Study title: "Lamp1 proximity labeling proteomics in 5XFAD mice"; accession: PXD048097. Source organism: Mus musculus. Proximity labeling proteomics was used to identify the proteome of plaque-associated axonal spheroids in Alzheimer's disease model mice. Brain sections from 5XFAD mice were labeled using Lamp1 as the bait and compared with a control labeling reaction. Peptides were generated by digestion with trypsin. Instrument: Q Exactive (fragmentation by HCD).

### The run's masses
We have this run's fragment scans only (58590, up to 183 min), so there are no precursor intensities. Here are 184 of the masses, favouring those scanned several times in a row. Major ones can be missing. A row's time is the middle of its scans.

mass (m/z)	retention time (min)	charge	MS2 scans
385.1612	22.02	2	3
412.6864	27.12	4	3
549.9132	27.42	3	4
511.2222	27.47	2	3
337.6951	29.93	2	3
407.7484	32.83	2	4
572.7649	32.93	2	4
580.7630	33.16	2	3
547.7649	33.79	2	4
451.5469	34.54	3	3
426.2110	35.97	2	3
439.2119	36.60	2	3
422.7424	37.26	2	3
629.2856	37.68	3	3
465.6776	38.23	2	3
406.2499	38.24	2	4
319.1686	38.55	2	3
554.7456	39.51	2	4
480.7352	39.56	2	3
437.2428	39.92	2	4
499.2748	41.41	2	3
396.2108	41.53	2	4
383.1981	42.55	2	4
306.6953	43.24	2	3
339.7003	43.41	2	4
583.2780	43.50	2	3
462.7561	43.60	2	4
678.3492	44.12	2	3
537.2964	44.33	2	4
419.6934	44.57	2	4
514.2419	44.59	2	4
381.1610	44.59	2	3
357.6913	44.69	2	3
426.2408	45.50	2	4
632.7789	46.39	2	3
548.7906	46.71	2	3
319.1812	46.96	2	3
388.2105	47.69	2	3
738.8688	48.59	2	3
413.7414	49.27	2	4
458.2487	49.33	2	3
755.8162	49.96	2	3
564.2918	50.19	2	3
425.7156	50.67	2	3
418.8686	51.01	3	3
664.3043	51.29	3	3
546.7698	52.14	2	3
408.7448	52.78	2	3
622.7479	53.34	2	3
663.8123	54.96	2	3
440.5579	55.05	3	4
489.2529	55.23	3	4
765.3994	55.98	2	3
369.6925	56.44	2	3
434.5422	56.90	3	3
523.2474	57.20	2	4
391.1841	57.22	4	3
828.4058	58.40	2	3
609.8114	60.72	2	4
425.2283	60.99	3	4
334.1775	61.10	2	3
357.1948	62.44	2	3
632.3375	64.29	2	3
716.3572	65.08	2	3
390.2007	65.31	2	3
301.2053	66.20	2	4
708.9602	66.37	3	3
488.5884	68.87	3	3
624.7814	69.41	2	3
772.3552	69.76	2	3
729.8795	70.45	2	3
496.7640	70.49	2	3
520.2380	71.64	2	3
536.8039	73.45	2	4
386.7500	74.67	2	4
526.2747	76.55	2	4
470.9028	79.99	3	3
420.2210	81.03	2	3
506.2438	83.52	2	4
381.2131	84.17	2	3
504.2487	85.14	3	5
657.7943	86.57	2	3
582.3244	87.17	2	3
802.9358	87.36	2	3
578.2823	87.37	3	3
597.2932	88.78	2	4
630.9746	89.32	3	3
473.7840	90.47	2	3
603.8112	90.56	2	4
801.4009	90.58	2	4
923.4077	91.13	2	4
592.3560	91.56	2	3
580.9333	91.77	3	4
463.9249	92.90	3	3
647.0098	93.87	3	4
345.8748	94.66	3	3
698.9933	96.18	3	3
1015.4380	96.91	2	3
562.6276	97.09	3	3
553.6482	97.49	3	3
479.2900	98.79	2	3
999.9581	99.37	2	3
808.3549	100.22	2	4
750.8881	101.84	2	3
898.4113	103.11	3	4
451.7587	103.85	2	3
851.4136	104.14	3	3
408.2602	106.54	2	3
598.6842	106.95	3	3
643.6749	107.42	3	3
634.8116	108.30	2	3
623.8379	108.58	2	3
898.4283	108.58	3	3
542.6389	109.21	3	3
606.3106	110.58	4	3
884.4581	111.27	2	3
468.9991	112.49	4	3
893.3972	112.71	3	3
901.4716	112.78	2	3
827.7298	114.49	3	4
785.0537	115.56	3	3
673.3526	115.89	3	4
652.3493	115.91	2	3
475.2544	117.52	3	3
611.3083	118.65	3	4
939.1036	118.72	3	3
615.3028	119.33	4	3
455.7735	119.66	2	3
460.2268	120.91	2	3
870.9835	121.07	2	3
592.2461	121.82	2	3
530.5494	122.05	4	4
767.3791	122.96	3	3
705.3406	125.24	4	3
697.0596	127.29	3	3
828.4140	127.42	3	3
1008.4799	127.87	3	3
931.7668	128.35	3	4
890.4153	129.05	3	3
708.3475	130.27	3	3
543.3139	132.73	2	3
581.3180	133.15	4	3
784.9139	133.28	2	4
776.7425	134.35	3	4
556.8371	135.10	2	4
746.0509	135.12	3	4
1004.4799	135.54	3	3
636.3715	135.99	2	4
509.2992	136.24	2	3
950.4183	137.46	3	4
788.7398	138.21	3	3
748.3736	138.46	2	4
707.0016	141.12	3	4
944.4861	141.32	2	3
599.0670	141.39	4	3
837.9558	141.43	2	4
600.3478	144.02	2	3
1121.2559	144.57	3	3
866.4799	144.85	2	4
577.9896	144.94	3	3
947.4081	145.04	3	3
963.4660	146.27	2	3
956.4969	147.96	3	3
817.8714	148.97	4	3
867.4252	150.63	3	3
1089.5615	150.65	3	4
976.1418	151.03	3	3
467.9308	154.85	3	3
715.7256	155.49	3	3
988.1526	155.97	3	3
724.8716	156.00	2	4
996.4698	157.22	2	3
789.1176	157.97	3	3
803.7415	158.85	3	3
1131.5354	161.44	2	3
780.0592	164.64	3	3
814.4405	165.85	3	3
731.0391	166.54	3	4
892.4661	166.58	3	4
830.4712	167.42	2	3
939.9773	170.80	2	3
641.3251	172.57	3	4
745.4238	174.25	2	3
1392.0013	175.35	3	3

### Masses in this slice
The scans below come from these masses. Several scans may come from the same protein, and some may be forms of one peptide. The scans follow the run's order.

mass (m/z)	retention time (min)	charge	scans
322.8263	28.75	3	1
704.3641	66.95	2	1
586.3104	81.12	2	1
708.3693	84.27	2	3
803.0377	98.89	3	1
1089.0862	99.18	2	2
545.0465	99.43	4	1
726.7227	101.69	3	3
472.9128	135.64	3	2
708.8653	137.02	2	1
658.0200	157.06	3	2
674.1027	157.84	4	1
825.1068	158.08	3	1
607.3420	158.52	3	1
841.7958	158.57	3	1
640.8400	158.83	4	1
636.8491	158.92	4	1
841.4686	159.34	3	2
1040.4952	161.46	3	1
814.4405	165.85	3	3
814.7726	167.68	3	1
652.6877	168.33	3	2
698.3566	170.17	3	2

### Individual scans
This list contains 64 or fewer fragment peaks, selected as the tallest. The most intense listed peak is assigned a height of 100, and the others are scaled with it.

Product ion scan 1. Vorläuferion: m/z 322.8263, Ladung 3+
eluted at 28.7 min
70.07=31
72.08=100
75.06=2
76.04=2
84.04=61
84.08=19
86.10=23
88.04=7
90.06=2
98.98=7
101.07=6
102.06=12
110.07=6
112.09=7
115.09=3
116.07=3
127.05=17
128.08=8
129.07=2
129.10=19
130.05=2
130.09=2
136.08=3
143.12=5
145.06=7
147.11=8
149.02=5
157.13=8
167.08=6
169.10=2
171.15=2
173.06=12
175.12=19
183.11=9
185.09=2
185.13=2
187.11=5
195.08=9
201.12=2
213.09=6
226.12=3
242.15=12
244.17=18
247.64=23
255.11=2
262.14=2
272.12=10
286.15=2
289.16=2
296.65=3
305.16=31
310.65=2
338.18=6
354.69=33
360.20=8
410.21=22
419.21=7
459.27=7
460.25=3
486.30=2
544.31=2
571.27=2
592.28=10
Labelled peaks:
mz,ion
175.12,y1 +R
338.18,y2 +Y
247.64,y3^2+ +R
305.16,y4^2+ +D
354.69,y5^2+ +V
419.21,y6^2+ +E
592.28,y4-NH3
296.65,y4-NH3^2+
410.21,y6-H2O^2+
102.06,a1
72.08,V immonium
84.04,E-H2O immonium
88.04,D immonium
112.09,R-NH3 immonium
136.08,Y immonium
Peptide call: EEVDRYR - almost certain, 99%
Source protein: Acetyl-CoA carboxylase 1 (Acaca, Q5SWU9)

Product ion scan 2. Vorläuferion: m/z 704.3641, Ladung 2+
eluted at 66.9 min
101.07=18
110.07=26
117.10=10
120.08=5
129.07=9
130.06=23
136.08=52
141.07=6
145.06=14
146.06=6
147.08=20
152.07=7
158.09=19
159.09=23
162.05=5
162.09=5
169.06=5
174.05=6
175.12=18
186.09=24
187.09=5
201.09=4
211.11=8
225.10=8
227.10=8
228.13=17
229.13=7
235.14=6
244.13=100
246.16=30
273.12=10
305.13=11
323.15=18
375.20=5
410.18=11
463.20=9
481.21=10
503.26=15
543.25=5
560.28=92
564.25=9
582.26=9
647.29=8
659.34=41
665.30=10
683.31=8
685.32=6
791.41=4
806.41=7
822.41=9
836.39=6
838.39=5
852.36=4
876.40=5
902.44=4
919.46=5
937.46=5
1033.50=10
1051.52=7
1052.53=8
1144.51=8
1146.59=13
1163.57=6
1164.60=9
Labelled peaks:
mz,ion
147.08,y1 +Q
244.13,y2 +P
1052.53,y10
228.13,b2 +VQ
806.41,b7
1051.52,b10 +TGS
1164.60,b11 +L
129.07,y1-H2O
227.10,y2-NH3
1163.57,y11-NH3
211.11,b2-NH3
1033.50,b10-H2O
1146.59,b11-H2O
101.07,Q immonium
110.07,H immonium
Peptide call: VQQAELHTGSLPQ - almost certain, 99%
Source protein: Acetyl-CoA carboxylase 1 (Acaca, Q5SWU9)

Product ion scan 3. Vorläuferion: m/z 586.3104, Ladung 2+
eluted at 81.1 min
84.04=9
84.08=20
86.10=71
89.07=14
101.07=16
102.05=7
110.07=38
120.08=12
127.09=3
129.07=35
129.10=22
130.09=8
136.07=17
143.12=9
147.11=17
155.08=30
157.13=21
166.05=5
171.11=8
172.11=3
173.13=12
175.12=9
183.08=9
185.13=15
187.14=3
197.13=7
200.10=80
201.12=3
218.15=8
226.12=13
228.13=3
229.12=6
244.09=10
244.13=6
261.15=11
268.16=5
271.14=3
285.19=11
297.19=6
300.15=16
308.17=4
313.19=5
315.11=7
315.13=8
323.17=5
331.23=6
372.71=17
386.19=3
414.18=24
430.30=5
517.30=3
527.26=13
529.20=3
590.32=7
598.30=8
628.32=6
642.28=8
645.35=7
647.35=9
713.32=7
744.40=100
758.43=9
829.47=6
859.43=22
Labelled peaks:
mz,ion
147.11,y1 +K
218.15,y2 +A
331.23,y3 +I
430.30,y4 +V
647.35,y6 +GC[Carbamidomethyl]
744.40,y7 +P
372.71,y7^2+
859.43,y8 +D
129.07,b2 +GA
200.10,b3 +A
313.19,b4 +L
129.10,y1-H2O
130.09,y1-NH3
201.12,y2-NH3
101.07,a2
172.11,a3
285.19,a4
127.09,int PG-CO
155.08,int PG
157.13,int AL-CO
185.13,int AL
229.12,int LD
300.15,int ALD
315.11,int PGC[Carbamidomethyl]
414.18,int PGC[Carbamidomethyl]V
527.26,int PGC[Carbamidomethyl]VI
598.30,int PGC[Carbamidomethyl]VIA
84.08,K-NH3 immonium
86.10,L/I immonium
Peptide call: GAALDPGC[Carbamidomethyl]VIAK - almost certain, 99%
Source protein: Acetyl-CoA carboxylase 1 (Acaca, Q5SWU9)

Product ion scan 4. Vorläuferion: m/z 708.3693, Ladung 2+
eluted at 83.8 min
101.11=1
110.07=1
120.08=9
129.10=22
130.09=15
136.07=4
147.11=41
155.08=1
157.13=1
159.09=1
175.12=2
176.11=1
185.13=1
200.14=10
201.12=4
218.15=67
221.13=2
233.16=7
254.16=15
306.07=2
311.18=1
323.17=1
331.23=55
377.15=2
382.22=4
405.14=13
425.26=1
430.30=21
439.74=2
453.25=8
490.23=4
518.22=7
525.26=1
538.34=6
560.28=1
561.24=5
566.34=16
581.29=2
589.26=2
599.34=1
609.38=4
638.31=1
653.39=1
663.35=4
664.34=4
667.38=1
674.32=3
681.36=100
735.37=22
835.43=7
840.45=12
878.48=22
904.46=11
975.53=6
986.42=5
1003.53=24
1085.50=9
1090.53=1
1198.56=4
Relative to scan 3, this peptide measures about 244.12 Da heavier. Recurring here: scan 3's y1, y2, y3 and y4.
Labelled peaks:
mz,ion
147.11,y1 +K
218.15,y2 +A
331.23,y3 +I
430.30,y4 +V
581.29,y5 +C[Trioxidation]
735.37,y7 +PG
254.16,b2 +RP
311.18,b3 +G
382.22,b4 +A
453.25,b5 +A
566.34,b6 +L
681.36,b7 +D
835.43,b9 +PG
986.42,b10 +C[Trioxidation]
1085.50,b11 +V
129.10,y1-H2O
130.09,y1-NH3
200.14,y2-H2O
201.12,y2-NH3
663.35,b7-H2O
664.34,b7-NH3
425.26,a5
538.34,a6
155.08,int PG
157.13,int AL-CO
185.13,int AL
306.07,int PGC[Trioxidation]
405.14,int PGC[Trioxidation]V
518.22,int PGC[Trioxidation]VI
525.26,int PGAALD
589.26,int PGC[Trioxidation]VIA
101.11,K immonium
Peptide call: RPGAALDPGC[Trioxidation]VIAK - highly likely, 90%
Source protein: Acetyl-CoA carboxylase 1 (Acaca, Q5SWU9)

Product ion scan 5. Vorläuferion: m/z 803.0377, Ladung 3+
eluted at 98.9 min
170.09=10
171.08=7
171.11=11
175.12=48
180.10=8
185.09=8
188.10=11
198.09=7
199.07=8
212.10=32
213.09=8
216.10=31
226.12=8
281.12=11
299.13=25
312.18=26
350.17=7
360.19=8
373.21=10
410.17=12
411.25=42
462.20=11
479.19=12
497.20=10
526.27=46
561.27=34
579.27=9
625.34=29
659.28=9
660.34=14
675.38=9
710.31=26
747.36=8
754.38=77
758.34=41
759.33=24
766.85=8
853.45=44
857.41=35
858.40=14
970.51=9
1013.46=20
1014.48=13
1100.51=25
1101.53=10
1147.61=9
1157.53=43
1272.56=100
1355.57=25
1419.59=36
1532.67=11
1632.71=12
Labelled peaks:
mz,ion
175.12,y1 +R
312.18,y2 +H
411.25,y3 +V
526.27,y4 +D
625.34,y5 +V
754.38,y6 +E
853.45,y7 +V
1100.51,y9 +SC[Carbamidomethyl]
1157.53,y10 +G
579.27,y10^2+
1272.56,y11 +N[Deamidated]
1419.59,y12 +M[Oxidation]
710.31,y12^2+
1532.67,y13 +I
766.85,y13^2+
216.10,b2 +QS
198.09,b2-H2O
199.07,b2-NH3
410.17,b4-NH3
497.20,b5-NH3
659.28,b6-H2O
758.34,b7-H2O
759.33,b7-NH3
857.41,b8-H2O
858.40,b8-NH3
188.10,a2
185.09,int SP
212.10,int PN
281.12,int SPN-H2O
299.13,int SPN
350.17,int SYV
360.19,int VIM[Oxidation]
462.20,int PNSY
561.27,int PNSYV
660.34,int PNSYVV
Peptide call: QSPNSYVVIM[Oxidation]N[Deamidated]GSC[Carbamidomethyl]VEVDVHR - almost certain, 99%
Source protein: Acetyl-CoA carboxylase 1 (Acaca, Q5SWU9)

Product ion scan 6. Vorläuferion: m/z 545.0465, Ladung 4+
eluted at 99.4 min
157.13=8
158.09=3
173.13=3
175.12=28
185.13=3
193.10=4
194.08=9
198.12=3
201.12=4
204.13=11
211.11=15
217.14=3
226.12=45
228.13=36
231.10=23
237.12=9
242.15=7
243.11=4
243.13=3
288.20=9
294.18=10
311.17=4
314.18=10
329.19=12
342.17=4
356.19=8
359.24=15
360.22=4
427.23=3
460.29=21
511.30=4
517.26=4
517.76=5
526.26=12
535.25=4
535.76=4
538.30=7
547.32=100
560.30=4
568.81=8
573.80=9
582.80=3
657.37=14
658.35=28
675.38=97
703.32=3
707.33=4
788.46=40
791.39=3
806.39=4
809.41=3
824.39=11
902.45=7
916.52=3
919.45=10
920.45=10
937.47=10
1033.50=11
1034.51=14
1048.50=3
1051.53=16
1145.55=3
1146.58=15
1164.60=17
Against scan 2, the neutral mass is about 769.44 Da heavier. Recurring here: scan 2's b2 and b11. Moved by the same mass: that scan's y1 to 916.52 (y8 here).
Labelled peaks:
mz,ion
175.12,y1 +R
288.20,y2 +L
359.24,y3 +A
460.29,y4 +T
547.32,y5 +S
675.38,y6 +Q
788.46,y7 +I
916.52,y8 +Q
228.13,b2 +VQ
356.19,b3 +Q
427.23,b4 +A
526.26,b10^2+
1164.60,b11 +L
582.80,b11^2+
158.09,y1-NH3
657.37,y6-H2O
658.35,y6-NH3
329.19,y6-H2O^2+
211.11,b2-NH3
1033.50,b10-H2O
517.26,b10-H2O^2+
1146.58,b11-H2O
573.80,b11-H2O^2+
157.13,int AL-CO
173.13,int SL-CO
185.13,int AL
198.12,int PQ-CO
201.12,int SL
226.12,int PQ
242.15,int QI
243.13,int EL
517.76,b10-H2O^2+ 13C
Peptide call: VQQAELHTGSLPQIQSTALR - almost certain, 99%
Source protein: Acetyl-CoA carboxylase 1 (Acaca, Q5SWU9)

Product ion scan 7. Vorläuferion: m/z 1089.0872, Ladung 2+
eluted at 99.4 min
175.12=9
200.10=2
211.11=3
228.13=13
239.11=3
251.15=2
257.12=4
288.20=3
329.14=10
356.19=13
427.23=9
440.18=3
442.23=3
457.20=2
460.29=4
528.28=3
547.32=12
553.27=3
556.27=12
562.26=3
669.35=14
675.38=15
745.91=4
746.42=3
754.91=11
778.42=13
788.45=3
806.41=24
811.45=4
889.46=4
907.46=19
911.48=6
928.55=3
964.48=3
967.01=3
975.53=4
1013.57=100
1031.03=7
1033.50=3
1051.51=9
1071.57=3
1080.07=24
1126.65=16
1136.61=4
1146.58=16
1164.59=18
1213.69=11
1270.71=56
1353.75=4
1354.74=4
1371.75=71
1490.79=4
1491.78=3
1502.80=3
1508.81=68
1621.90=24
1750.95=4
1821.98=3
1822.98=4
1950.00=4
The same neutral mass as scan 6, at another charge and at about the same time. Shared peaks include scan 6's b4, b11, y1, y2, y4, y5, y6 and y7.
Labelled peaks:
mz,ion
175.12,y1 +R
288.20,y2 +L
460.29,y4 +TA
547.32,y5 +S
675.38,y6 +Q
788.45,y7 +I
1013.57,y9 +PQ
1126.65,y10 +L
1213.69,y11 +S
1270.71,y12 +G
1371.75,y13 +T
1508.81,y14 +H
754.91,y14^2+
1621.90,y15 +L
811.45,y15^2+
1750.95,y16 +E
1821.98,y17 +A
911.48,y17^2+
975.53,y18^2+ +Q
228.13,b2 +VQ
356.19,b3 +Q
427.23,b4 +A
556.27,b5 +E
669.35,b6 +L
806.41,b7 +H
907.46,b8 +T
964.48,b9 +G
1051.51,b10 +S
1164.59,b11 +L
1502.80,b14 +PQI
1353.75,y13-H2O
1354.74,y13-NH3
1490.79,y14-H2O
1491.78,y14-NH3
745.91,y14-H2O^2+
967.01,y18-NH3^2+
1031.03,y19-NH3^2+
211.11,b2-NH3
889.46,b8-H2O
1033.50,b10-H2O
1146.58,b11-H2O
528.28,a5
778.42,a7
1136.61,a11
1080.07,precursor-H2O^2+
200.10,int QA
239.11,int HT
251.15,int LH
257.12,int QQ
329.14,int QAE
442.23,int QAEL
457.20,int QQAE
1822.98,y17 13C
Peptide call: VQQAELHTGSLPQIQSTALR - almost certain, 99%
Source protein: Acetyl-CoA carboxylase 1 (Acaca, Q5SWU9)

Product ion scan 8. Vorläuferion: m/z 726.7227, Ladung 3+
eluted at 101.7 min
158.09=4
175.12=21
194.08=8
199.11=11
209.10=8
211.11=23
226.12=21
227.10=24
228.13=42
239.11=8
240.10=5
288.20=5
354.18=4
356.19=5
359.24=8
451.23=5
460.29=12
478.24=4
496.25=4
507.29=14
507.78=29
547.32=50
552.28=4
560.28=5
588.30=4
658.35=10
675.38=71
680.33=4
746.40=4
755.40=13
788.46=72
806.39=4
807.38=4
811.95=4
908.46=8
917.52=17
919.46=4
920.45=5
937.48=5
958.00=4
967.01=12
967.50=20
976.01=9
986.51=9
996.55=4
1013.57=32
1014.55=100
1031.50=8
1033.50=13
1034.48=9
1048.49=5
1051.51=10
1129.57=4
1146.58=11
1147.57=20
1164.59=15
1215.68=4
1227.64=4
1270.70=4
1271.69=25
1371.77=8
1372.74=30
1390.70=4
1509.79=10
Relative to scan 7, this peptide measures about 0.99 Da heavier. Recurring here: scan 7's b10, b11, y1, y2, y4, y5, y6 and y7. Shifted by that mass, divided by the ion's charge: scan 7's y9 to 1014.55, y12 to 1271.69, y13 to 1372.74, y14 to 1509.79, y14^2+ to 755.40.
Labelled peaks:
mz,ion
175.12,y1 +R
288.20,y2 +L
359.24,y3 +A
460.29,y4 +T
547.32,y5 +S
675.38,y6 +Q
788.46,y7 +I
1014.55,y9 +PQ[Deamidated]
507.78,y9^2+
1271.69,y12 +GSL
1372.74,y13 +T
1509.79,y14 +H
755.40,y14^2+
811.95,y15^2+ +L
976.01,y18^2+ +QAE
228.13,b2 +VQ
356.19,b3 +Q
1051.51,b10
1164.59,b11 +L
1390.70,b13 +PQ[Deamidated]
158.09,y1-NH3
658.35,y6-NH3
996.55,y9-H2O
746.40,y14-H2O^2+
967.01,y18-H2O^2+
967.50,y18-NH3^2+
211.11,b2-NH3
1033.50,b10-H2O
1034.48,b10-NH3
1146.58,b11-H2O
1147.57,b11-NH3
199.11,int PQ[Deamidated]-CO
227.10,int PQ[Deamidated]
239.11,int HT
451.23,int AELH
Peptide call: VQQAELHTGSLPQ[Deamidated]IQSTALR - almost certain, 98%
Source protein: Acetyl-CoA carboxylase 1 (Acaca, Q5SWU9)

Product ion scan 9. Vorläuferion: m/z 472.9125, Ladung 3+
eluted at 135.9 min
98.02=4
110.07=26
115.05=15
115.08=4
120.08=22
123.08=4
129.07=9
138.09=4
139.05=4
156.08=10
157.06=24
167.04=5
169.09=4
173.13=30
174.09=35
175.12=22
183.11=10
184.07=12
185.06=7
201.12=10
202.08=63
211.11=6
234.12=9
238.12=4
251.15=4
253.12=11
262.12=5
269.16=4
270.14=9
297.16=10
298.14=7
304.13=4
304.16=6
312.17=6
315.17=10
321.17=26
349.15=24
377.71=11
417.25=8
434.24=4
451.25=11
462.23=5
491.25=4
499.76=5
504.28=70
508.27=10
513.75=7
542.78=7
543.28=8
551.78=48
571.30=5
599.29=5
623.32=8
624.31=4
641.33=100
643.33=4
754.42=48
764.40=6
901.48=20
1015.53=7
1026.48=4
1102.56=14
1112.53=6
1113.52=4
Labelled peaks:
mz,ion
175.12,y1 +R
304.16,y2 +E
504.28,y4 +SL
641.33,y5 +H
321.17,y5^2+
754.42,y6 +L
377.71,y6^2+
901.48,y7 +F
451.25,y7^2+
1015.53,y8 +N
508.27,y8^2+
1102.56,y9 +S
551.78,y9^2+
202.08,b2 +NS
315.17,b3 +I
623.32,y5-H2O
624.31,y5-NH3
312.17,y5-H2O^2+
499.76,y8-NH3^2+
542.78,y9-H2O^2+
543.28,y9-NH3^2+
643.33,y11-NH3^2+
184.07,b2-H2O
185.06,b2-NH3
297.16,b3-H2O
298.14,b3-NH3
174.09,a2
173.13,int SI-CO
183.11,int SI-H2O
201.12,int SI
234.12,int NF-CO
251.15,int LH
262.12,int NF
349.15,int SNF
462.23,int ISNF
110.07,H immonium
120.08,F immonium
Peptide call: NSISNFLHSLER - almost certain, 99%
Source protein: Acetyl-CoA carboxylase 1 (Acaca, Q5SWU9)

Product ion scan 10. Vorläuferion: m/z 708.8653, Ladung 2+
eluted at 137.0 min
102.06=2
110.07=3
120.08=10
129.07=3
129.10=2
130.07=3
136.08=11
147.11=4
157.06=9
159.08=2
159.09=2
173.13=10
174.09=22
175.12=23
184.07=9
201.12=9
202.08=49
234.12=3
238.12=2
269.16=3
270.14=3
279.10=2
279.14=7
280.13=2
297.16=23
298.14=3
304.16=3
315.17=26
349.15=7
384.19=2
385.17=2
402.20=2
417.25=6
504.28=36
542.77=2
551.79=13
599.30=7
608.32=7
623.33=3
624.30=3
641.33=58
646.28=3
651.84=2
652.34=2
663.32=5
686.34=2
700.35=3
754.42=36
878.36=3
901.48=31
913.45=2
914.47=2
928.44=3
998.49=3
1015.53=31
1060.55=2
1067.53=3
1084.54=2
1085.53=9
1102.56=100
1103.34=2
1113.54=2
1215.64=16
Same neutral mass as scan 9, at another charge. The peaks in common include that scan's y2, y4, y5, y6, y7, y8, y9 and y9^2+.
Labelled peaks:
mz,ion
175.12,y1 +R
304.16,y2 +E
417.25,y3 +L
504.28,y4 +S
641.33,y5 +H
754.42,y6 +L
901.48,y7 +F
1015.53,y8 +N
1102.56,y9 +S
551.79,y9^2+
1215.64,y10 +I
608.32,y10^2+
651.84,y11^2+ +S
202.08,b2 +NS
315.17,b3 +I
402.20,b4 +S
913.45,b8
623.33,y5-H2O
624.30,y5-NH3
1085.53,y9-NH3
184.07,b2-H2O
297.16,b3-H2O
298.14,b3-NH3
384.19,b4-H2O
385.17,b4-NH3
646.28,b6-NH3
174.09,a2
700.35,precursor-NH3^2+
173.13,int SI-CO
201.12,int SI
349.15,int SNF
102.06,E immonium
110.07,H immonium
120.08,F immonium
652.34,y11^2+ 13C
Peptide call: NSISNFLHSLER - almost certain, 99%
Source protein: Acetyl-CoA carboxylase 1 (Acaca, Q5SWU9)

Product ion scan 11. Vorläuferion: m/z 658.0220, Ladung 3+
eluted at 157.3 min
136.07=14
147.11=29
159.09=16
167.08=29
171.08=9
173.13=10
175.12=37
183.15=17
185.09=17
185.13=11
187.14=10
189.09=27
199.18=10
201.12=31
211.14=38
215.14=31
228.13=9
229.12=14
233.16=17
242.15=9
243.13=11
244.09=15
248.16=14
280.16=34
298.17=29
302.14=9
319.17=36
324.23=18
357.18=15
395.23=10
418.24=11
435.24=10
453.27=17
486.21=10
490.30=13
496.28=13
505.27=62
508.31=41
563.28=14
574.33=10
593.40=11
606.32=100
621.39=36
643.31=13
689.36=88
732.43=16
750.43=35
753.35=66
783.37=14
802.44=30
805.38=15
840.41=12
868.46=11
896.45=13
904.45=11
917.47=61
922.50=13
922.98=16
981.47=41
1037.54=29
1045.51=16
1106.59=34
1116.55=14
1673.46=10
Labelled peaks:
mz,ion
175.12,y1 +R
319.17,y3 +SG
418.24,y4 +V
505.27,y5 +S
606.32,y6 +T
753.35,y7 +M[Oxidation]
981.47,y9 +DI
185.09,b2 +PS
298.17,b3 +L
395.23,b4 +P
508.31,b5 +L
621.39,b6 +L
750.43,b7 +E
1106.59,b10 +LQD
302.14,y3-NH3
689.36,y7-CH4SO
802.44,y8-CH4SO
917.47,y9-CH4SO
167.08,b2-H2O
280.16,b3-H2O
490.30,b5-H2O
732.43,b7-H2O
593.40,a6
171.08,int TS-H2O
173.13,int SL-CO
183.15,int LP-CO
189.09,int TS
201.12,int SL
211.14,int LP
215.14,int LE-CO
229.12,int DI
242.15,int LQ
243.13,int LE
244.09,int QD
324.23,int LPL
357.18,int LQD
453.27,int PLLE
Peptide call: PSLPLLELQDIM[Oxidation]TSVSGR - almost certain, 99%
Source protein: Acetyl-CoA carboxylase 1 (Acaca, Q5SWU9)

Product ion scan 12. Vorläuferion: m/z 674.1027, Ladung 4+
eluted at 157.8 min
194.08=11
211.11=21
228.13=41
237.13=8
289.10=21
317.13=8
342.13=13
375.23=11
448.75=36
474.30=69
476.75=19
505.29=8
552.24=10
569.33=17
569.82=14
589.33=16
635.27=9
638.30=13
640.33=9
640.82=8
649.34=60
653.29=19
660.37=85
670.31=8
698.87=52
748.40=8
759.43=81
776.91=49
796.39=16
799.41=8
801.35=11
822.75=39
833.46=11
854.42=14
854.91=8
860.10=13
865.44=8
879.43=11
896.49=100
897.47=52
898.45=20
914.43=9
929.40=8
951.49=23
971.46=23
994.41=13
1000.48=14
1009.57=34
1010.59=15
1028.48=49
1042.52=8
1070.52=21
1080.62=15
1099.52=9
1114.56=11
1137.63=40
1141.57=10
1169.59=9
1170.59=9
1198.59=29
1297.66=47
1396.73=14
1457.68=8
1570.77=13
Labelled peaks:
mz,ion
375.23,y3 +SLR
474.30,y4 +V
589.33,y5 +D
660.37,y6 +A
759.43,y7 +V
896.49,y8 +H
448.75,y8^2+
1009.57,y9 +L
505.29,y9^2+
1080.62,y10 +A
1137.63,y11 +G
748.40,y14^2+ +VVC[Carbamidomethyl]
776.91,y15^2+ +G
833.46,y16^2+ +L
822.75,y23^3+
865.44,y24^3+ +Q
228.13,b2 +VQ
796.39,b7
1028.48,b9 +TM
1141.57,b10 +L
1198.59,b11 +G
1297.66,b12 +V
649.34,b12^2+
1396.73,b13 +V
698.87,b13^2+
211.11,b2-NH3
879.43,b8-H2O
1000.48,a9
1170.59,a11
237.13,int HV
289.10,int C[Carbamidomethyl]GA
317.13,int VC[Carbamidomethyl]G
Peptide call: VQAERPDTMLGVVC[Carbamidomethyl]GALHVADVSLR - almost certain, 99%
Source protein: Acetyl-CoA carboxylase 1 (Acaca, Q5SWU9)
Apparently also in the isolation window: HGEEVTPEDVLSAAM[Oxidation]YPDVFAQFK, 4+, precursor 674.82. Ions: b5 552.24, b6 653.29, y8 951.49, b9 994.41, y9 1114.56

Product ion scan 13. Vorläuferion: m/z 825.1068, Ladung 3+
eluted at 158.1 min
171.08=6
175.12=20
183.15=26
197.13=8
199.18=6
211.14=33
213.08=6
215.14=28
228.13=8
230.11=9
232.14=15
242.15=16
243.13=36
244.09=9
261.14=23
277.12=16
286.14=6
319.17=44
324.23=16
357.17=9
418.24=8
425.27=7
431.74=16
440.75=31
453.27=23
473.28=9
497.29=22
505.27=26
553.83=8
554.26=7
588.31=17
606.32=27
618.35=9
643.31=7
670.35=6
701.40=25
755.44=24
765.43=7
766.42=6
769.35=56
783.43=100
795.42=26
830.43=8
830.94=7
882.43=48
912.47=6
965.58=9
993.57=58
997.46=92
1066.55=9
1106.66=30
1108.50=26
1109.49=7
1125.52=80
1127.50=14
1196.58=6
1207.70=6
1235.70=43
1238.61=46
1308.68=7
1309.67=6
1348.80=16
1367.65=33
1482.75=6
Compared with scan 11, the neutral mass is about 501.25 Da heavier. Shared peaks include scan 11's y1, y3, y4, y5 and y6.
Labelled peaks:
mz,ion
175.12,y1 +R
232.14,y2 +G
319.17,y3 +S
418.24,y4 +V
505.27,y5 +S
606.32,y6 +T
769.35,y7 +M[Dioxidation]
882.43,y8 +I
997.46,y9 +D
1125.52,y10 +Q
1238.61,y11 +L
1367.65,y12 +E
215.14,b2 +TL
670.35,b6
783.43,b7 +L
440.75,b8^2+ +P
993.57,b9 +L
497.29,b9^2+
1106.66,b10 +L
553.83,b10^2+
1235.70,b11 +E
618.35,b11^2+
588.31,y6-H2O
1108.50,y10-NH3
554.26,y10-H2O^2+
197.13,b2-H2O
765.43,b7-H2O
431.74,b8-H2O^2+
755.44,a7
965.58,a9
1207.70,a11
183.15,int LP-CO
211.14,int LP
213.08,int DP
242.15,int LQ
243.13,int LE
244.09,int QD
277.12,int IM[Dioxidation]
324.23,int LPL
357.17,int LQD
453.27,int PLLE
Peptide call: TLRDPSLPLLELQDIM[Dioxidation]TSVSGR - highly likely, 90%
Source protein: Acetyl-CoA carboxylase 1 (Acaca, Q5SWU9)

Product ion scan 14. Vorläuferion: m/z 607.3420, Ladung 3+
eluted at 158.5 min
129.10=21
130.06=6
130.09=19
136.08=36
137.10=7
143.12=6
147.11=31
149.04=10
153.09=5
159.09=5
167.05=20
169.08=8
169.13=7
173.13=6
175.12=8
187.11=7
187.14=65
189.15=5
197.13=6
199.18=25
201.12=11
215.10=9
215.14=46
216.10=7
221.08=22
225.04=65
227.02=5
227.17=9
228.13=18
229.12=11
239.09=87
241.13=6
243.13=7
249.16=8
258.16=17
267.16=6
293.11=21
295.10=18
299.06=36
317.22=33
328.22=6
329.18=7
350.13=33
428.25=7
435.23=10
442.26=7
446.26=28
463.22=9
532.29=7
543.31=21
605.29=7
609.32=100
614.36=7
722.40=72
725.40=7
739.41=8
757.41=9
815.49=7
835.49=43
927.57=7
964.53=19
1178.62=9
Labelled peaks:
mz,ion
147.11,y1 +K
317.22,y3 +GI
446.26,y4 +E
609.32,y5 +Y
722.40,y6 +I
835.49,y7 +L
964.53,y8 +E
1178.62,y10 +DV
215.14,b2 +TL
328.22,b3 +L
442.26,b4 +N
543.31,b5 +T
757.41,b7 +VD
129.10,y1-H2O
130.09,y1-NH3
428.25,y4-H2O
197.13,b2-H2O
187.14,a2
173.13,int TV-CO
187.11,int VD-CO
199.18,int LL-CO
201.12,int TV
215.10,int VD
216.10,int NT
227.17,int LL
228.13,int LN
229.12,int VE
243.13,int EL
293.11,int YE
329.18,int LNT
350.13,int YEG
463.22,int IYEG
136.08,Y immonium
Peptide call: TLLNTVDVELIYEGIK - almost certain, 99%
Source protein: Acetyl-CoA carboxylase 1 (Acaca, Q5SWU9)

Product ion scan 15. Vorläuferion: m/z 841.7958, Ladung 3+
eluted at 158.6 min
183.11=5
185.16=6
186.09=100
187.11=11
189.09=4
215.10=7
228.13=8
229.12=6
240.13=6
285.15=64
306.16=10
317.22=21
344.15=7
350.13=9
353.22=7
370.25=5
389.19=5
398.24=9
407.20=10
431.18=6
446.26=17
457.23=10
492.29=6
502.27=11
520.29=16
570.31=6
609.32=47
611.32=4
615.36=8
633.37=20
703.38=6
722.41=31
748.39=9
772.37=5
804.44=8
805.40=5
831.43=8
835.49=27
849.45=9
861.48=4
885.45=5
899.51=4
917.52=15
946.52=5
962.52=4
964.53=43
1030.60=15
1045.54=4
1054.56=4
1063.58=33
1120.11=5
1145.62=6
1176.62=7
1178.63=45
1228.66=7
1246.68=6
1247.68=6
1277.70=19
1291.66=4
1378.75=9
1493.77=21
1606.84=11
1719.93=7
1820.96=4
Relative to scan 14, the neutral mass is about 703.36 Da heavier. The peaks in common include that scan's y3, y4, y5, y6, y7, y8 and y10. Moved by the same mass: scan 14's b4 to 1145.62 (b11 here), b5 to 1246.68 (b12 here).
Labelled peaks:
mz,ion
317.22,y3 +GIK
446.26,y4 +E
609.32,y5 +Y
722.41,y6 +I
835.49,y7 +L
964.53,y8 +E
1178.63,y10 +DV
1277.70,y11 +V
1378.75,y12 +T
1493.77,y13 +N[Deamidated]
1606.84,y14 +L
1719.93,y15 +L
1820.96,y16 +T
1063.58,y19^2+ +PAH
1120.11,y20^2+ +L
186.09,b2 +GQ
285.15,b3 +V
398.24,b4 +L
703.38,b7 +PAH
804.44,b8 +T
917.52,b9 +L
1030.60,b10 +L
1145.62,b11 +N[Deamidated]
1246.68,b12 +T
946.52,y8-H2O
1054.56,y19-H2O^2+
899.51,b9-H2O
1228.66,b12-H2O
370.25,a4
187.11,int VD-CO
215.10,int VD
228.13,int QV
229.12,int LN[Deamidated]
306.16,int PAH
344.15,int DVE
350.13,int YEG
407.20,int PAHT
431.18,int N[Deamidated]TVD
457.23,int DVEL
520.29,int PAHTL
633.37,int PAHTLL
1247.68,b12 13C
Peptide call: GQVLPAHTLLN[Deamidated]TVDVELIYEGIK - almost certain, 99%
Source protein: Acetyl-CoA carboxylase 1 (Acaca, Q5SWU9)

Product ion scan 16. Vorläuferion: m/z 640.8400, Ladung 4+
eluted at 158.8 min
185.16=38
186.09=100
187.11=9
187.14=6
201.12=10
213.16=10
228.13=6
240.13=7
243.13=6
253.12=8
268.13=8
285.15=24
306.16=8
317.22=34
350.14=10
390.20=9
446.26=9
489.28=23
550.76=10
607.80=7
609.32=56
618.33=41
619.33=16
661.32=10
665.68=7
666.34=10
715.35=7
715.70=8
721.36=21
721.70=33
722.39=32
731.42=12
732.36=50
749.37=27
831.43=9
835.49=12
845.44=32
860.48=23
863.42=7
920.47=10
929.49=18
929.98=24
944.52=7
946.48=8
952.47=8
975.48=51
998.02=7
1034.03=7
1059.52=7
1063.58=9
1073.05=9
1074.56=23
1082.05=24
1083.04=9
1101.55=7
Labelled peaks:
mz,ion
317.22,y3 +GIK
446.26,y4 +E
609.32,y5 +Y
835.49,y7 +LI
1063.58,y9 +VE
929.49,y16^2+
998.02,y17^2+ +H
665.68,y17^3+
1082.05,y19^2+ +PA
721.70,y19^3+
186.09,b2 +GQ
285.15,b3 +V
749.37,b14^2+
863.42,b16^2+ +VE
920.47,y16-H2O^2+
1073.05,y19-H2O^2+
268.13,b3-NH3
185.16,int VL-CO
201.12,int TV
213.16,int VL
228.13,int QV
243.13,int EL
306.16,int PAH
350.14,int YEG
Peptide call: GQVLPAHTLLNTVDVELIYEGIK + a calcium ion in place of two protons (+37.947 Da) (site open) - about even, 40%; or something unlisted - about even, 60%
Source protein: Acetyl-CoA carboxylase 1 (Acaca, Q5SWU9), if the peptide is right

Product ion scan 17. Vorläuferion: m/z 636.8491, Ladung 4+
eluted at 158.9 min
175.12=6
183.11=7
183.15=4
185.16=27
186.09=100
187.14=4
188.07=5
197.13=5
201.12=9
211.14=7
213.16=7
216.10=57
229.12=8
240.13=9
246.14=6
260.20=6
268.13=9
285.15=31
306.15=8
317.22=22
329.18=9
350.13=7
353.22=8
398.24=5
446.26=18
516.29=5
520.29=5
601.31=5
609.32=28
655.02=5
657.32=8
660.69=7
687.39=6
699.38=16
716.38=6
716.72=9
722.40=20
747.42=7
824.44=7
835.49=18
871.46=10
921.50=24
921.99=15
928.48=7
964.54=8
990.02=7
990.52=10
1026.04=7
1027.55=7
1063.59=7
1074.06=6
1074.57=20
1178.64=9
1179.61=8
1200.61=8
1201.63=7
Compared with scan 15, this peptide measures about 21.00 Da heavier. The peaks in common include that scan's b3, b4, y3, y4, y5, y6, y7 and y8. Moved by the same mass, divided by the ion's charge: scan 15's y19^2+ to 1074.06.
Labelled peaks:
mz,ion
260.20,y2 +IK
317.22,y3 +G
446.26,y4 +E
609.32,y5 +Y
722.40,y6 +I
835.49,y7 +L
964.54,y8 +E
1063.59,y9 +V
1200.61,y10 +D[Cation:Na]
921.50,y16^2+
990.02,y17^2+ +H
1074.06,y19^2+ +PA
716.38,y19^3+
186.09,b2 +GQ
285.15,b3 +V
398.24,b4 +L
268.13,b3-NH3
183.11,int TV-H2O
183.15,int LP-CO
185.16,int VL-CO
201.12,int TV
211.14,int LP
213.16,int VL
216.10,int NT
229.12,int VE
306.15,int PAH
329.18,int LNT
350.13,int YEG
520.29,int PAHTL
716.72,y19^3+ 13C
990.52,y17^2+ 13C
Peptide call: GQVLPAHTLLNTVDVELIYEGIK with a sodium ion in place of a proton (+21.982 Da) (unlocalised) - highly likely, 90%
Source protein: Acetyl-CoA carboxylase 1 (Acaca, Q5SWU9)

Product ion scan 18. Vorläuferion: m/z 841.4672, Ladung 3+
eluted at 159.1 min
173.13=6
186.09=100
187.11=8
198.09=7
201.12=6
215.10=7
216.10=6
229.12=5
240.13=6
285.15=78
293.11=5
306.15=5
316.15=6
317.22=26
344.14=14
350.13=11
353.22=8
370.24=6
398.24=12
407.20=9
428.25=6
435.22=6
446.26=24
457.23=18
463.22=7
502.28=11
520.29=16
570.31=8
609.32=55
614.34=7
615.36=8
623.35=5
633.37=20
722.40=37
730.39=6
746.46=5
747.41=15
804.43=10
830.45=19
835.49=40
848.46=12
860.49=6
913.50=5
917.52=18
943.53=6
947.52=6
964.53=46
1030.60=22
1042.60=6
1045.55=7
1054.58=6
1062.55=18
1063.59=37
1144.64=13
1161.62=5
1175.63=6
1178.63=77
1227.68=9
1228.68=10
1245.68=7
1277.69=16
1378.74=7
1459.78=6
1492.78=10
Against scan 15, the neutral mass is about 0.99 Da lighter. Recurring here: scan 15's y4, y5, y6, y7, y8, y10, y11 and y12. Shifted by that mass: that scan's b11 to 1144.64, b12 to 1245.68, y13 to 1492.78.
Labelled peaks:
mz,ion
317.22,y3 +GIK
446.26,y4 +E
609.32,y5 +Y
722.40,y6 +I
835.49,y7 +L
964.53,y8 +E
1178.63,y10 +DV
1277.69,y11 +V
1378.74,y12 +T
1492.78,y13 +N
186.09,b2 +GQ
285.15,b3 +V
398.24,b4 +L
804.43,b8
917.52,b9 +L
1030.60,b10 +L
1144.64,b11 +N
1245.68,b12 +T
623.35,b12^2+
1459.78,b14 +VD
730.39,b14^2+
428.25,y4-H2O
1227.68,b12-H2O
614.34,b12-H2O^2+
370.24,a4
173.13,int TV-CO
187.11,int VD-CO
198.09,int NT-H2O
201.12,int TV
215.10,int VD
216.10,int NT
229.12,int VE
293.11,int YE
306.15,int PAH
316.15,int TVD
344.14,int DVE
350.13,int YEG
407.20,int PAHT
457.23,int DVEL
463.22,int IYEG
520.29,int PAHTL
633.37,int PAHTLL
1228.68,b12-H2O 13C
Peptide call: GQVLPAHTLLNTVDVELIYEGIK - almost certain, 99%
Source protein: Acetyl-CoA carboxylase 1 (Acaca, Q5SWU9)

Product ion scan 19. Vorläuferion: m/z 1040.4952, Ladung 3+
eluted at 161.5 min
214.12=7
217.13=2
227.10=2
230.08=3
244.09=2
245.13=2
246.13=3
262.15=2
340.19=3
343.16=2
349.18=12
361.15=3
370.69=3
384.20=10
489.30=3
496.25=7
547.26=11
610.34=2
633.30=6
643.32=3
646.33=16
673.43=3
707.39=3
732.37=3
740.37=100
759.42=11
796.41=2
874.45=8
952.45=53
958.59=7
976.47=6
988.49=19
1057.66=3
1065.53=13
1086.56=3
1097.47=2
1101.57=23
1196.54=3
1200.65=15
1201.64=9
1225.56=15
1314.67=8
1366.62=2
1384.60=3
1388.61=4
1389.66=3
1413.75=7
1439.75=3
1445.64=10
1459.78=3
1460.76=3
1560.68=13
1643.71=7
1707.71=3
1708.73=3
Labelled peaks:
mz,ion
262.15,y2 +SR
349.18,y3 +S
496.25,y4 +F
643.32,y5 +F
740.37,y6 +P
370.69,y6^2+
952.45,y8 +PD
1065.53,y9 +L
1225.56,y10 +C[Carbamidomethyl]
1388.61,y11 +Y
1445.64,y12 +G
384.20,b3 +VFH
547.26,b4 +Y
646.33,b5 +V
759.42,b6 +L
874.45,b7 +D
988.49,b8 +N
1101.57,b9 +L
1200.65,b10 +V
1314.67,b11 +N
1413.75,b12 +V
707.39,b12^2+
245.13,y2-NH3
214.12,int VN
230.08,int DN
343.16,int LDN
361.15,int NVM[Oxidation]
Peptide call: VFHYVLDNLVNVM[Oxidation]NGYC[Carbamidomethyl]LPDPFFSSR - almost certain, 99%
Source protein: Acetyl-CoA carboxylase 1 (Acaca, Q5SWU9)

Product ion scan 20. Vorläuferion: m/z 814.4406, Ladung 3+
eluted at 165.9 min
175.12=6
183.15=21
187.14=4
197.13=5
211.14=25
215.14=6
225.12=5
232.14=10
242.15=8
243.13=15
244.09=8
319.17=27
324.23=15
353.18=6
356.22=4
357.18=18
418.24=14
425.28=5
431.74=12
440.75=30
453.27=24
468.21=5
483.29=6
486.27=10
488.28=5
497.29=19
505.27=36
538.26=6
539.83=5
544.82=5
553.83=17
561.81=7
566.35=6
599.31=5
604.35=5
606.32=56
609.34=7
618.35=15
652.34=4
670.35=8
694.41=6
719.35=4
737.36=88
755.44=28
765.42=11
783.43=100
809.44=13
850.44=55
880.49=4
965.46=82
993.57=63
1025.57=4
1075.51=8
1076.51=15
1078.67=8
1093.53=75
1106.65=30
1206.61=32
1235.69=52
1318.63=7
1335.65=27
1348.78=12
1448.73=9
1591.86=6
Relative to scan 13, the neutral mass is about 32.00 Da lighter. Shared peaks include that scan's b11, b11^2+, y1, y2, y3, y4, y5 and y6. Shifted by that mass: scan 13's y7 to 737.36, y8 to 850.44, y10 to 1093.53, y11 to 1206.61, y12 to 1335.65.
Labelled peaks:
mz,ion
175.12,y1 +R
232.14,y2 +G
319.17,y3 +S
418.24,y4 +V
505.27,y5 +S
606.32,y6 +T
737.36,y7 +M
850.44,y8 +I
1093.53,y10 +QD
1206.61,y11 +L
1335.65,y12 +E
1448.73,y13 +L
215.14,b2 +TL
486.27,b4 +RD
670.35,b6 +PS
783.43,b7 +L
880.49,b8 +P
440.75,b8^2+
993.57,b9 +L
497.29,b9^2+
1106.65,b10 +L
553.83,b10^2+
1235.69,b11 +E
618.35,b11^2+
1348.78,b12 +L
1591.86,b14 +QD
719.35,y7-H2O
1075.51,y10-H2O
1076.51,y10-NH3
538.26,y10-H2O^2+
1318.63,y12-NH3
197.13,b2-H2O
652.34,b6-H2O
765.42,b7-H2O
431.74,b8-H2O^2+
488.28,b9-H2O^2+
544.82,b10-H2O^2+
609.34,b11-H2O^2+
187.14,a2
755.44,a7
183.15,int LP-CO
211.14,int LP
225.12,int LE-H2O
242.15,int LQ
243.13,int LE
244.09,int QD
324.23,int LPL
356.22,int LLE
357.18,int LQD
453.27,int PLLE
566.35,int PLLEL
694.41,int PLLELQ
Peptide call: TLRDPSLPLLELQDIMTSVSGR - almost certain, 99%
Source protein: Acetyl-CoA carboxylase 1 (Acaca, Q5SWU9)

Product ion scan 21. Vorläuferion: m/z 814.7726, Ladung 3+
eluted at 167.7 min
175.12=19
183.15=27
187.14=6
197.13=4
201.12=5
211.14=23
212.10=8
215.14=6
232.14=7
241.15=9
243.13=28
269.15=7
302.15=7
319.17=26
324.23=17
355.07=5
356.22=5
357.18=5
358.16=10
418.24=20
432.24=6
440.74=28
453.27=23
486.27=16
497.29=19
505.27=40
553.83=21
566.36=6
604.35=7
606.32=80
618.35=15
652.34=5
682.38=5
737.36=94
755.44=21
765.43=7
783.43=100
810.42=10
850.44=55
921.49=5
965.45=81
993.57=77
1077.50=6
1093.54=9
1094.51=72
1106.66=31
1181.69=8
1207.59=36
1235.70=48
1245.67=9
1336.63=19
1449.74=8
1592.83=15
Compared with scan 20, the neutral mass is about 1.00 Da heavier. The peaks in common include scan 20's y1, y2, y3, y4, y5, y6, y7 and y8. Moved by the same mass: scan 20's b14 to 1592.83, y10 to 1094.51, y11 to 1207.59, y12 to 1336.63, y13 to 1449.74.
Labelled peaks:
mz,ion
175.12,y1 +R
232.14,y2 +G
319.17,y3 +S
418.24,y4 +V
505.27,y5 +S
606.32,y6 +T
737.36,y7 +M
850.44,y8 +I
965.45,y9 +D
1094.51,y10 +Q[Deamidated]
1207.59,y11 +L
1336.63,y12 +E
1449.74,y13 +L
215.14,b2 +TL
486.27,b4 +RD
783.43,b7 +PSL
440.74,b8^2+ +P
993.57,b9 +L
497.29,b9^2+
1106.66,b10 +L
553.83,b10^2+
1235.70,b11 +E
618.35,b11^2+
1592.83,b14 +LQ[Deamidated]D
302.15,y3-NH3
1077.50,y10-NH3
921.49,y17-H2O^2+
197.13,b2-H2O
652.34,b6-H2O
765.43,b7-H2O
187.14,a2
755.44,a7
183.15,int LP-CO
201.12,int SL
211.14,int LP
243.13,int LE
324.23,int LPL
356.22,int LLE
358.16,int LQ[Deamidated]D
453.27,int PLLE
566.36,int PLLEL
Peptide call: TLRDPSLPLLELQ[Deamidated]DIMTSVSGR - almost certain, 98%
Source protein: Acetyl-CoA carboxylase 1 (Acaca, Q5SWU9)

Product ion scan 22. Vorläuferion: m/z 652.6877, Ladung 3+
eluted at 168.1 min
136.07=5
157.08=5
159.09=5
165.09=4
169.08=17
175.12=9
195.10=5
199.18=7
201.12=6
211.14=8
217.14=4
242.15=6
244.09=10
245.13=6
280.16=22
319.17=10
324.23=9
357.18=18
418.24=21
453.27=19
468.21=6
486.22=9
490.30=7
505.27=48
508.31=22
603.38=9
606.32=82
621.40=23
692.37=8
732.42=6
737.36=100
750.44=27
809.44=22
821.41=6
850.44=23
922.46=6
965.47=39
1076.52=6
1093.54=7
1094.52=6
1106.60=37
Compared with scan 11, the neutral mass is about 16.00 Da lighter. Recurring here: that scan's b6, b7, b10, y1, y3, y4, y5 and y6. Shifted by that mass: that scan's y7 to 737.36, y9 to 965.47.
Labelled peaks:
mz,ion
175.12,y1 +R
319.17,y3 +SG
418.24,y4 +V
505.27,y5 +S
606.32,y6 +T
737.36,y7 +M
850.44,y8 +I
965.47,y9 +D
1093.54,y10 +Q
508.31,b5
621.40,b6 +L
750.44,b7 +E
1106.60,b10 +LQD
280.16,b3-H2O
490.30,b5-H2O
603.38,b6-H2O
732.42,b7-H2O
201.12,int SL
211.14,int LP
242.15,int LQ
244.09,int QD
324.23,int LPL
357.18,int LQD
453.27,int PLLE
486.22,int ELQD
Peptide call: PSLPLLELQDIMTSVSGR - almost certain, 99%
Source protein: Acetyl-CoA carboxylase 1 (Acaca, Q5SWU9)

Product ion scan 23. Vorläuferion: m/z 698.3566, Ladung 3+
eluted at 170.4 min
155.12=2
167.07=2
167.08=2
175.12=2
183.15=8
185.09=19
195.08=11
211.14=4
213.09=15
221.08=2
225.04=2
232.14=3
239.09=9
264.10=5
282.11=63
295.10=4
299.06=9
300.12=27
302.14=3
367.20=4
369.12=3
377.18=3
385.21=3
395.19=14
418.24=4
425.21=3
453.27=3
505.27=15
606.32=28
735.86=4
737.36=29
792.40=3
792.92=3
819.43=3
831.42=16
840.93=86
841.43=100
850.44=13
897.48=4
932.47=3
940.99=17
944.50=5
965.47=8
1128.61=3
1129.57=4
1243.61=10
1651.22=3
Relative to scan 22, the neutral mass is about 137.01 Da heavier. The peaks in common include scan 22's y1, y4, y5, y6, y7, y8 and y9. Moved by the same mass: scan 22's b10 to 1243.61 (b11 here).
Labelled peaks:
mz,ion
175.12,y1 +R
232.14,y2 +G
418.24,y4 +VS
505.27,y5 +S
606.32,y6 +T
737.36,y7 +M
850.44,y8 +I
965.47,y9 +D
735.86,y13^2+
792.40,y14^2+ +L
840.93,y15^2+ +P
897.48,y16^2+ +L
940.99,y17^2+ +S
213.09,b2 +DP
300.12,b3 +S
1243.61,b11
302.14,y3-NH3
932.47,y17-NH3^2+
195.08,b2-H2O
282.11,b3-H2O
395.19,b4-H2O
185.09,a2
183.15,int LP-CO
211.14,int LP
841.43,y15^2+ 13C
Peptide call: DPSLPLLELQDIMTSVSGR with a sodium ion in place of a proton (+21.982 Da) (unlocalised) - highly likely, 90%
Source protein: Acetyl-CoA carboxylase 1 (Acaca, Q5SWU9)

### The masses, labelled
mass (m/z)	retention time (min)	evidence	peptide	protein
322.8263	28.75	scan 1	EEVDRYR	Acaca
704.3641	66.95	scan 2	VQQAELHTGSLPQ	Acaca
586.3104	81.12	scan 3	GAALDPGC[Carbamidomethyl]VIAK	Acaca
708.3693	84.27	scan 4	RPGAALDPGC[Trioxidation]VIAK	Acaca
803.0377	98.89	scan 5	QSPNSYVVIM[Oxidation]N[Deamidated]GSC[Carbamidomethyl]VEVDVHR	Acaca
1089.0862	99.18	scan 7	VQQAELHTGSLPQIQSTALR	Acaca
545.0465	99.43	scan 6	VQQAELHTGSLPQIQSTALR	Acaca
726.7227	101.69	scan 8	VQQAELHTGSLPQ[Deamidated]IQSTALR	Acaca
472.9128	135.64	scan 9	NSISNFLHSLER	Acaca
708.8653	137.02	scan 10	NSISNFLHSLER	Acaca
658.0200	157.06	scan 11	PSLPLLELQDIM[Oxidation]TSVSGR	Acaca
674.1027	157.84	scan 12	VQAERPDTMLGVVC[Carbamidomethyl]GALHVADVSLR	Acaca
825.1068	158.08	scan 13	TLRDPSLPLLELQDIM[Dioxidation]TSVSGR	Acaca
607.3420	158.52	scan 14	TLLNTVDVELIYEGIK	Acaca
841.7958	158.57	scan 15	GQVLPAHTLLN[Deamidated]TVDVELIYEGIK	Acaca
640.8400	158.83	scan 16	GQVLPAHTLLNTVDVELIYEGIK plus a calcium ion in place of two protons (+37.947 Da), site not determined (only a guess)	Acaca, if the peptide is right
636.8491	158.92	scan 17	GQVLPAHTLLNTVDVELIYEGIK plus a sodium ion in place of a proton (+21.982 Da), site not determined	Acaca
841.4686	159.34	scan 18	GQVLPAHTLLNTVDVELIYEGIK	Acaca
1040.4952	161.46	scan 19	VFHYVLDNLVNVM[Oxidation]NGYC[Carbamidomethyl]LPDPFFSSR	Acaca
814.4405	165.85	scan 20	TLRDPSLPLLELQDIMTSVSGR	Acaca
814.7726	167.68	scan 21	TLRDPSLPLLELQ[Deamidated]DIMTSVSGR	Acaca
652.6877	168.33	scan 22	PSLPLLELQDIMTSVSGR	Acaca
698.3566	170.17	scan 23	DPSLPLLELQDIMTSVSGR with a sodium ion in place of a proton (+21.982 Da) (unlocalised)	Acaca

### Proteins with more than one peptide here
- Scans 1, 2, 3, 4, 5, 6, 7, 8, 9, 10, 11, 12, 13, 14, 15, 17, 18, 19, 20, 21, 22 and 23: 14 peptides of Acetyl-CoA carboxylase 1 (Acaca, Q5SWU9). These scans cover residues 620-679, 687-707, 728-734, 803-816, 825-844, 851-876 and 887-908 of its 2345 residues. Scan 16 may belong here too.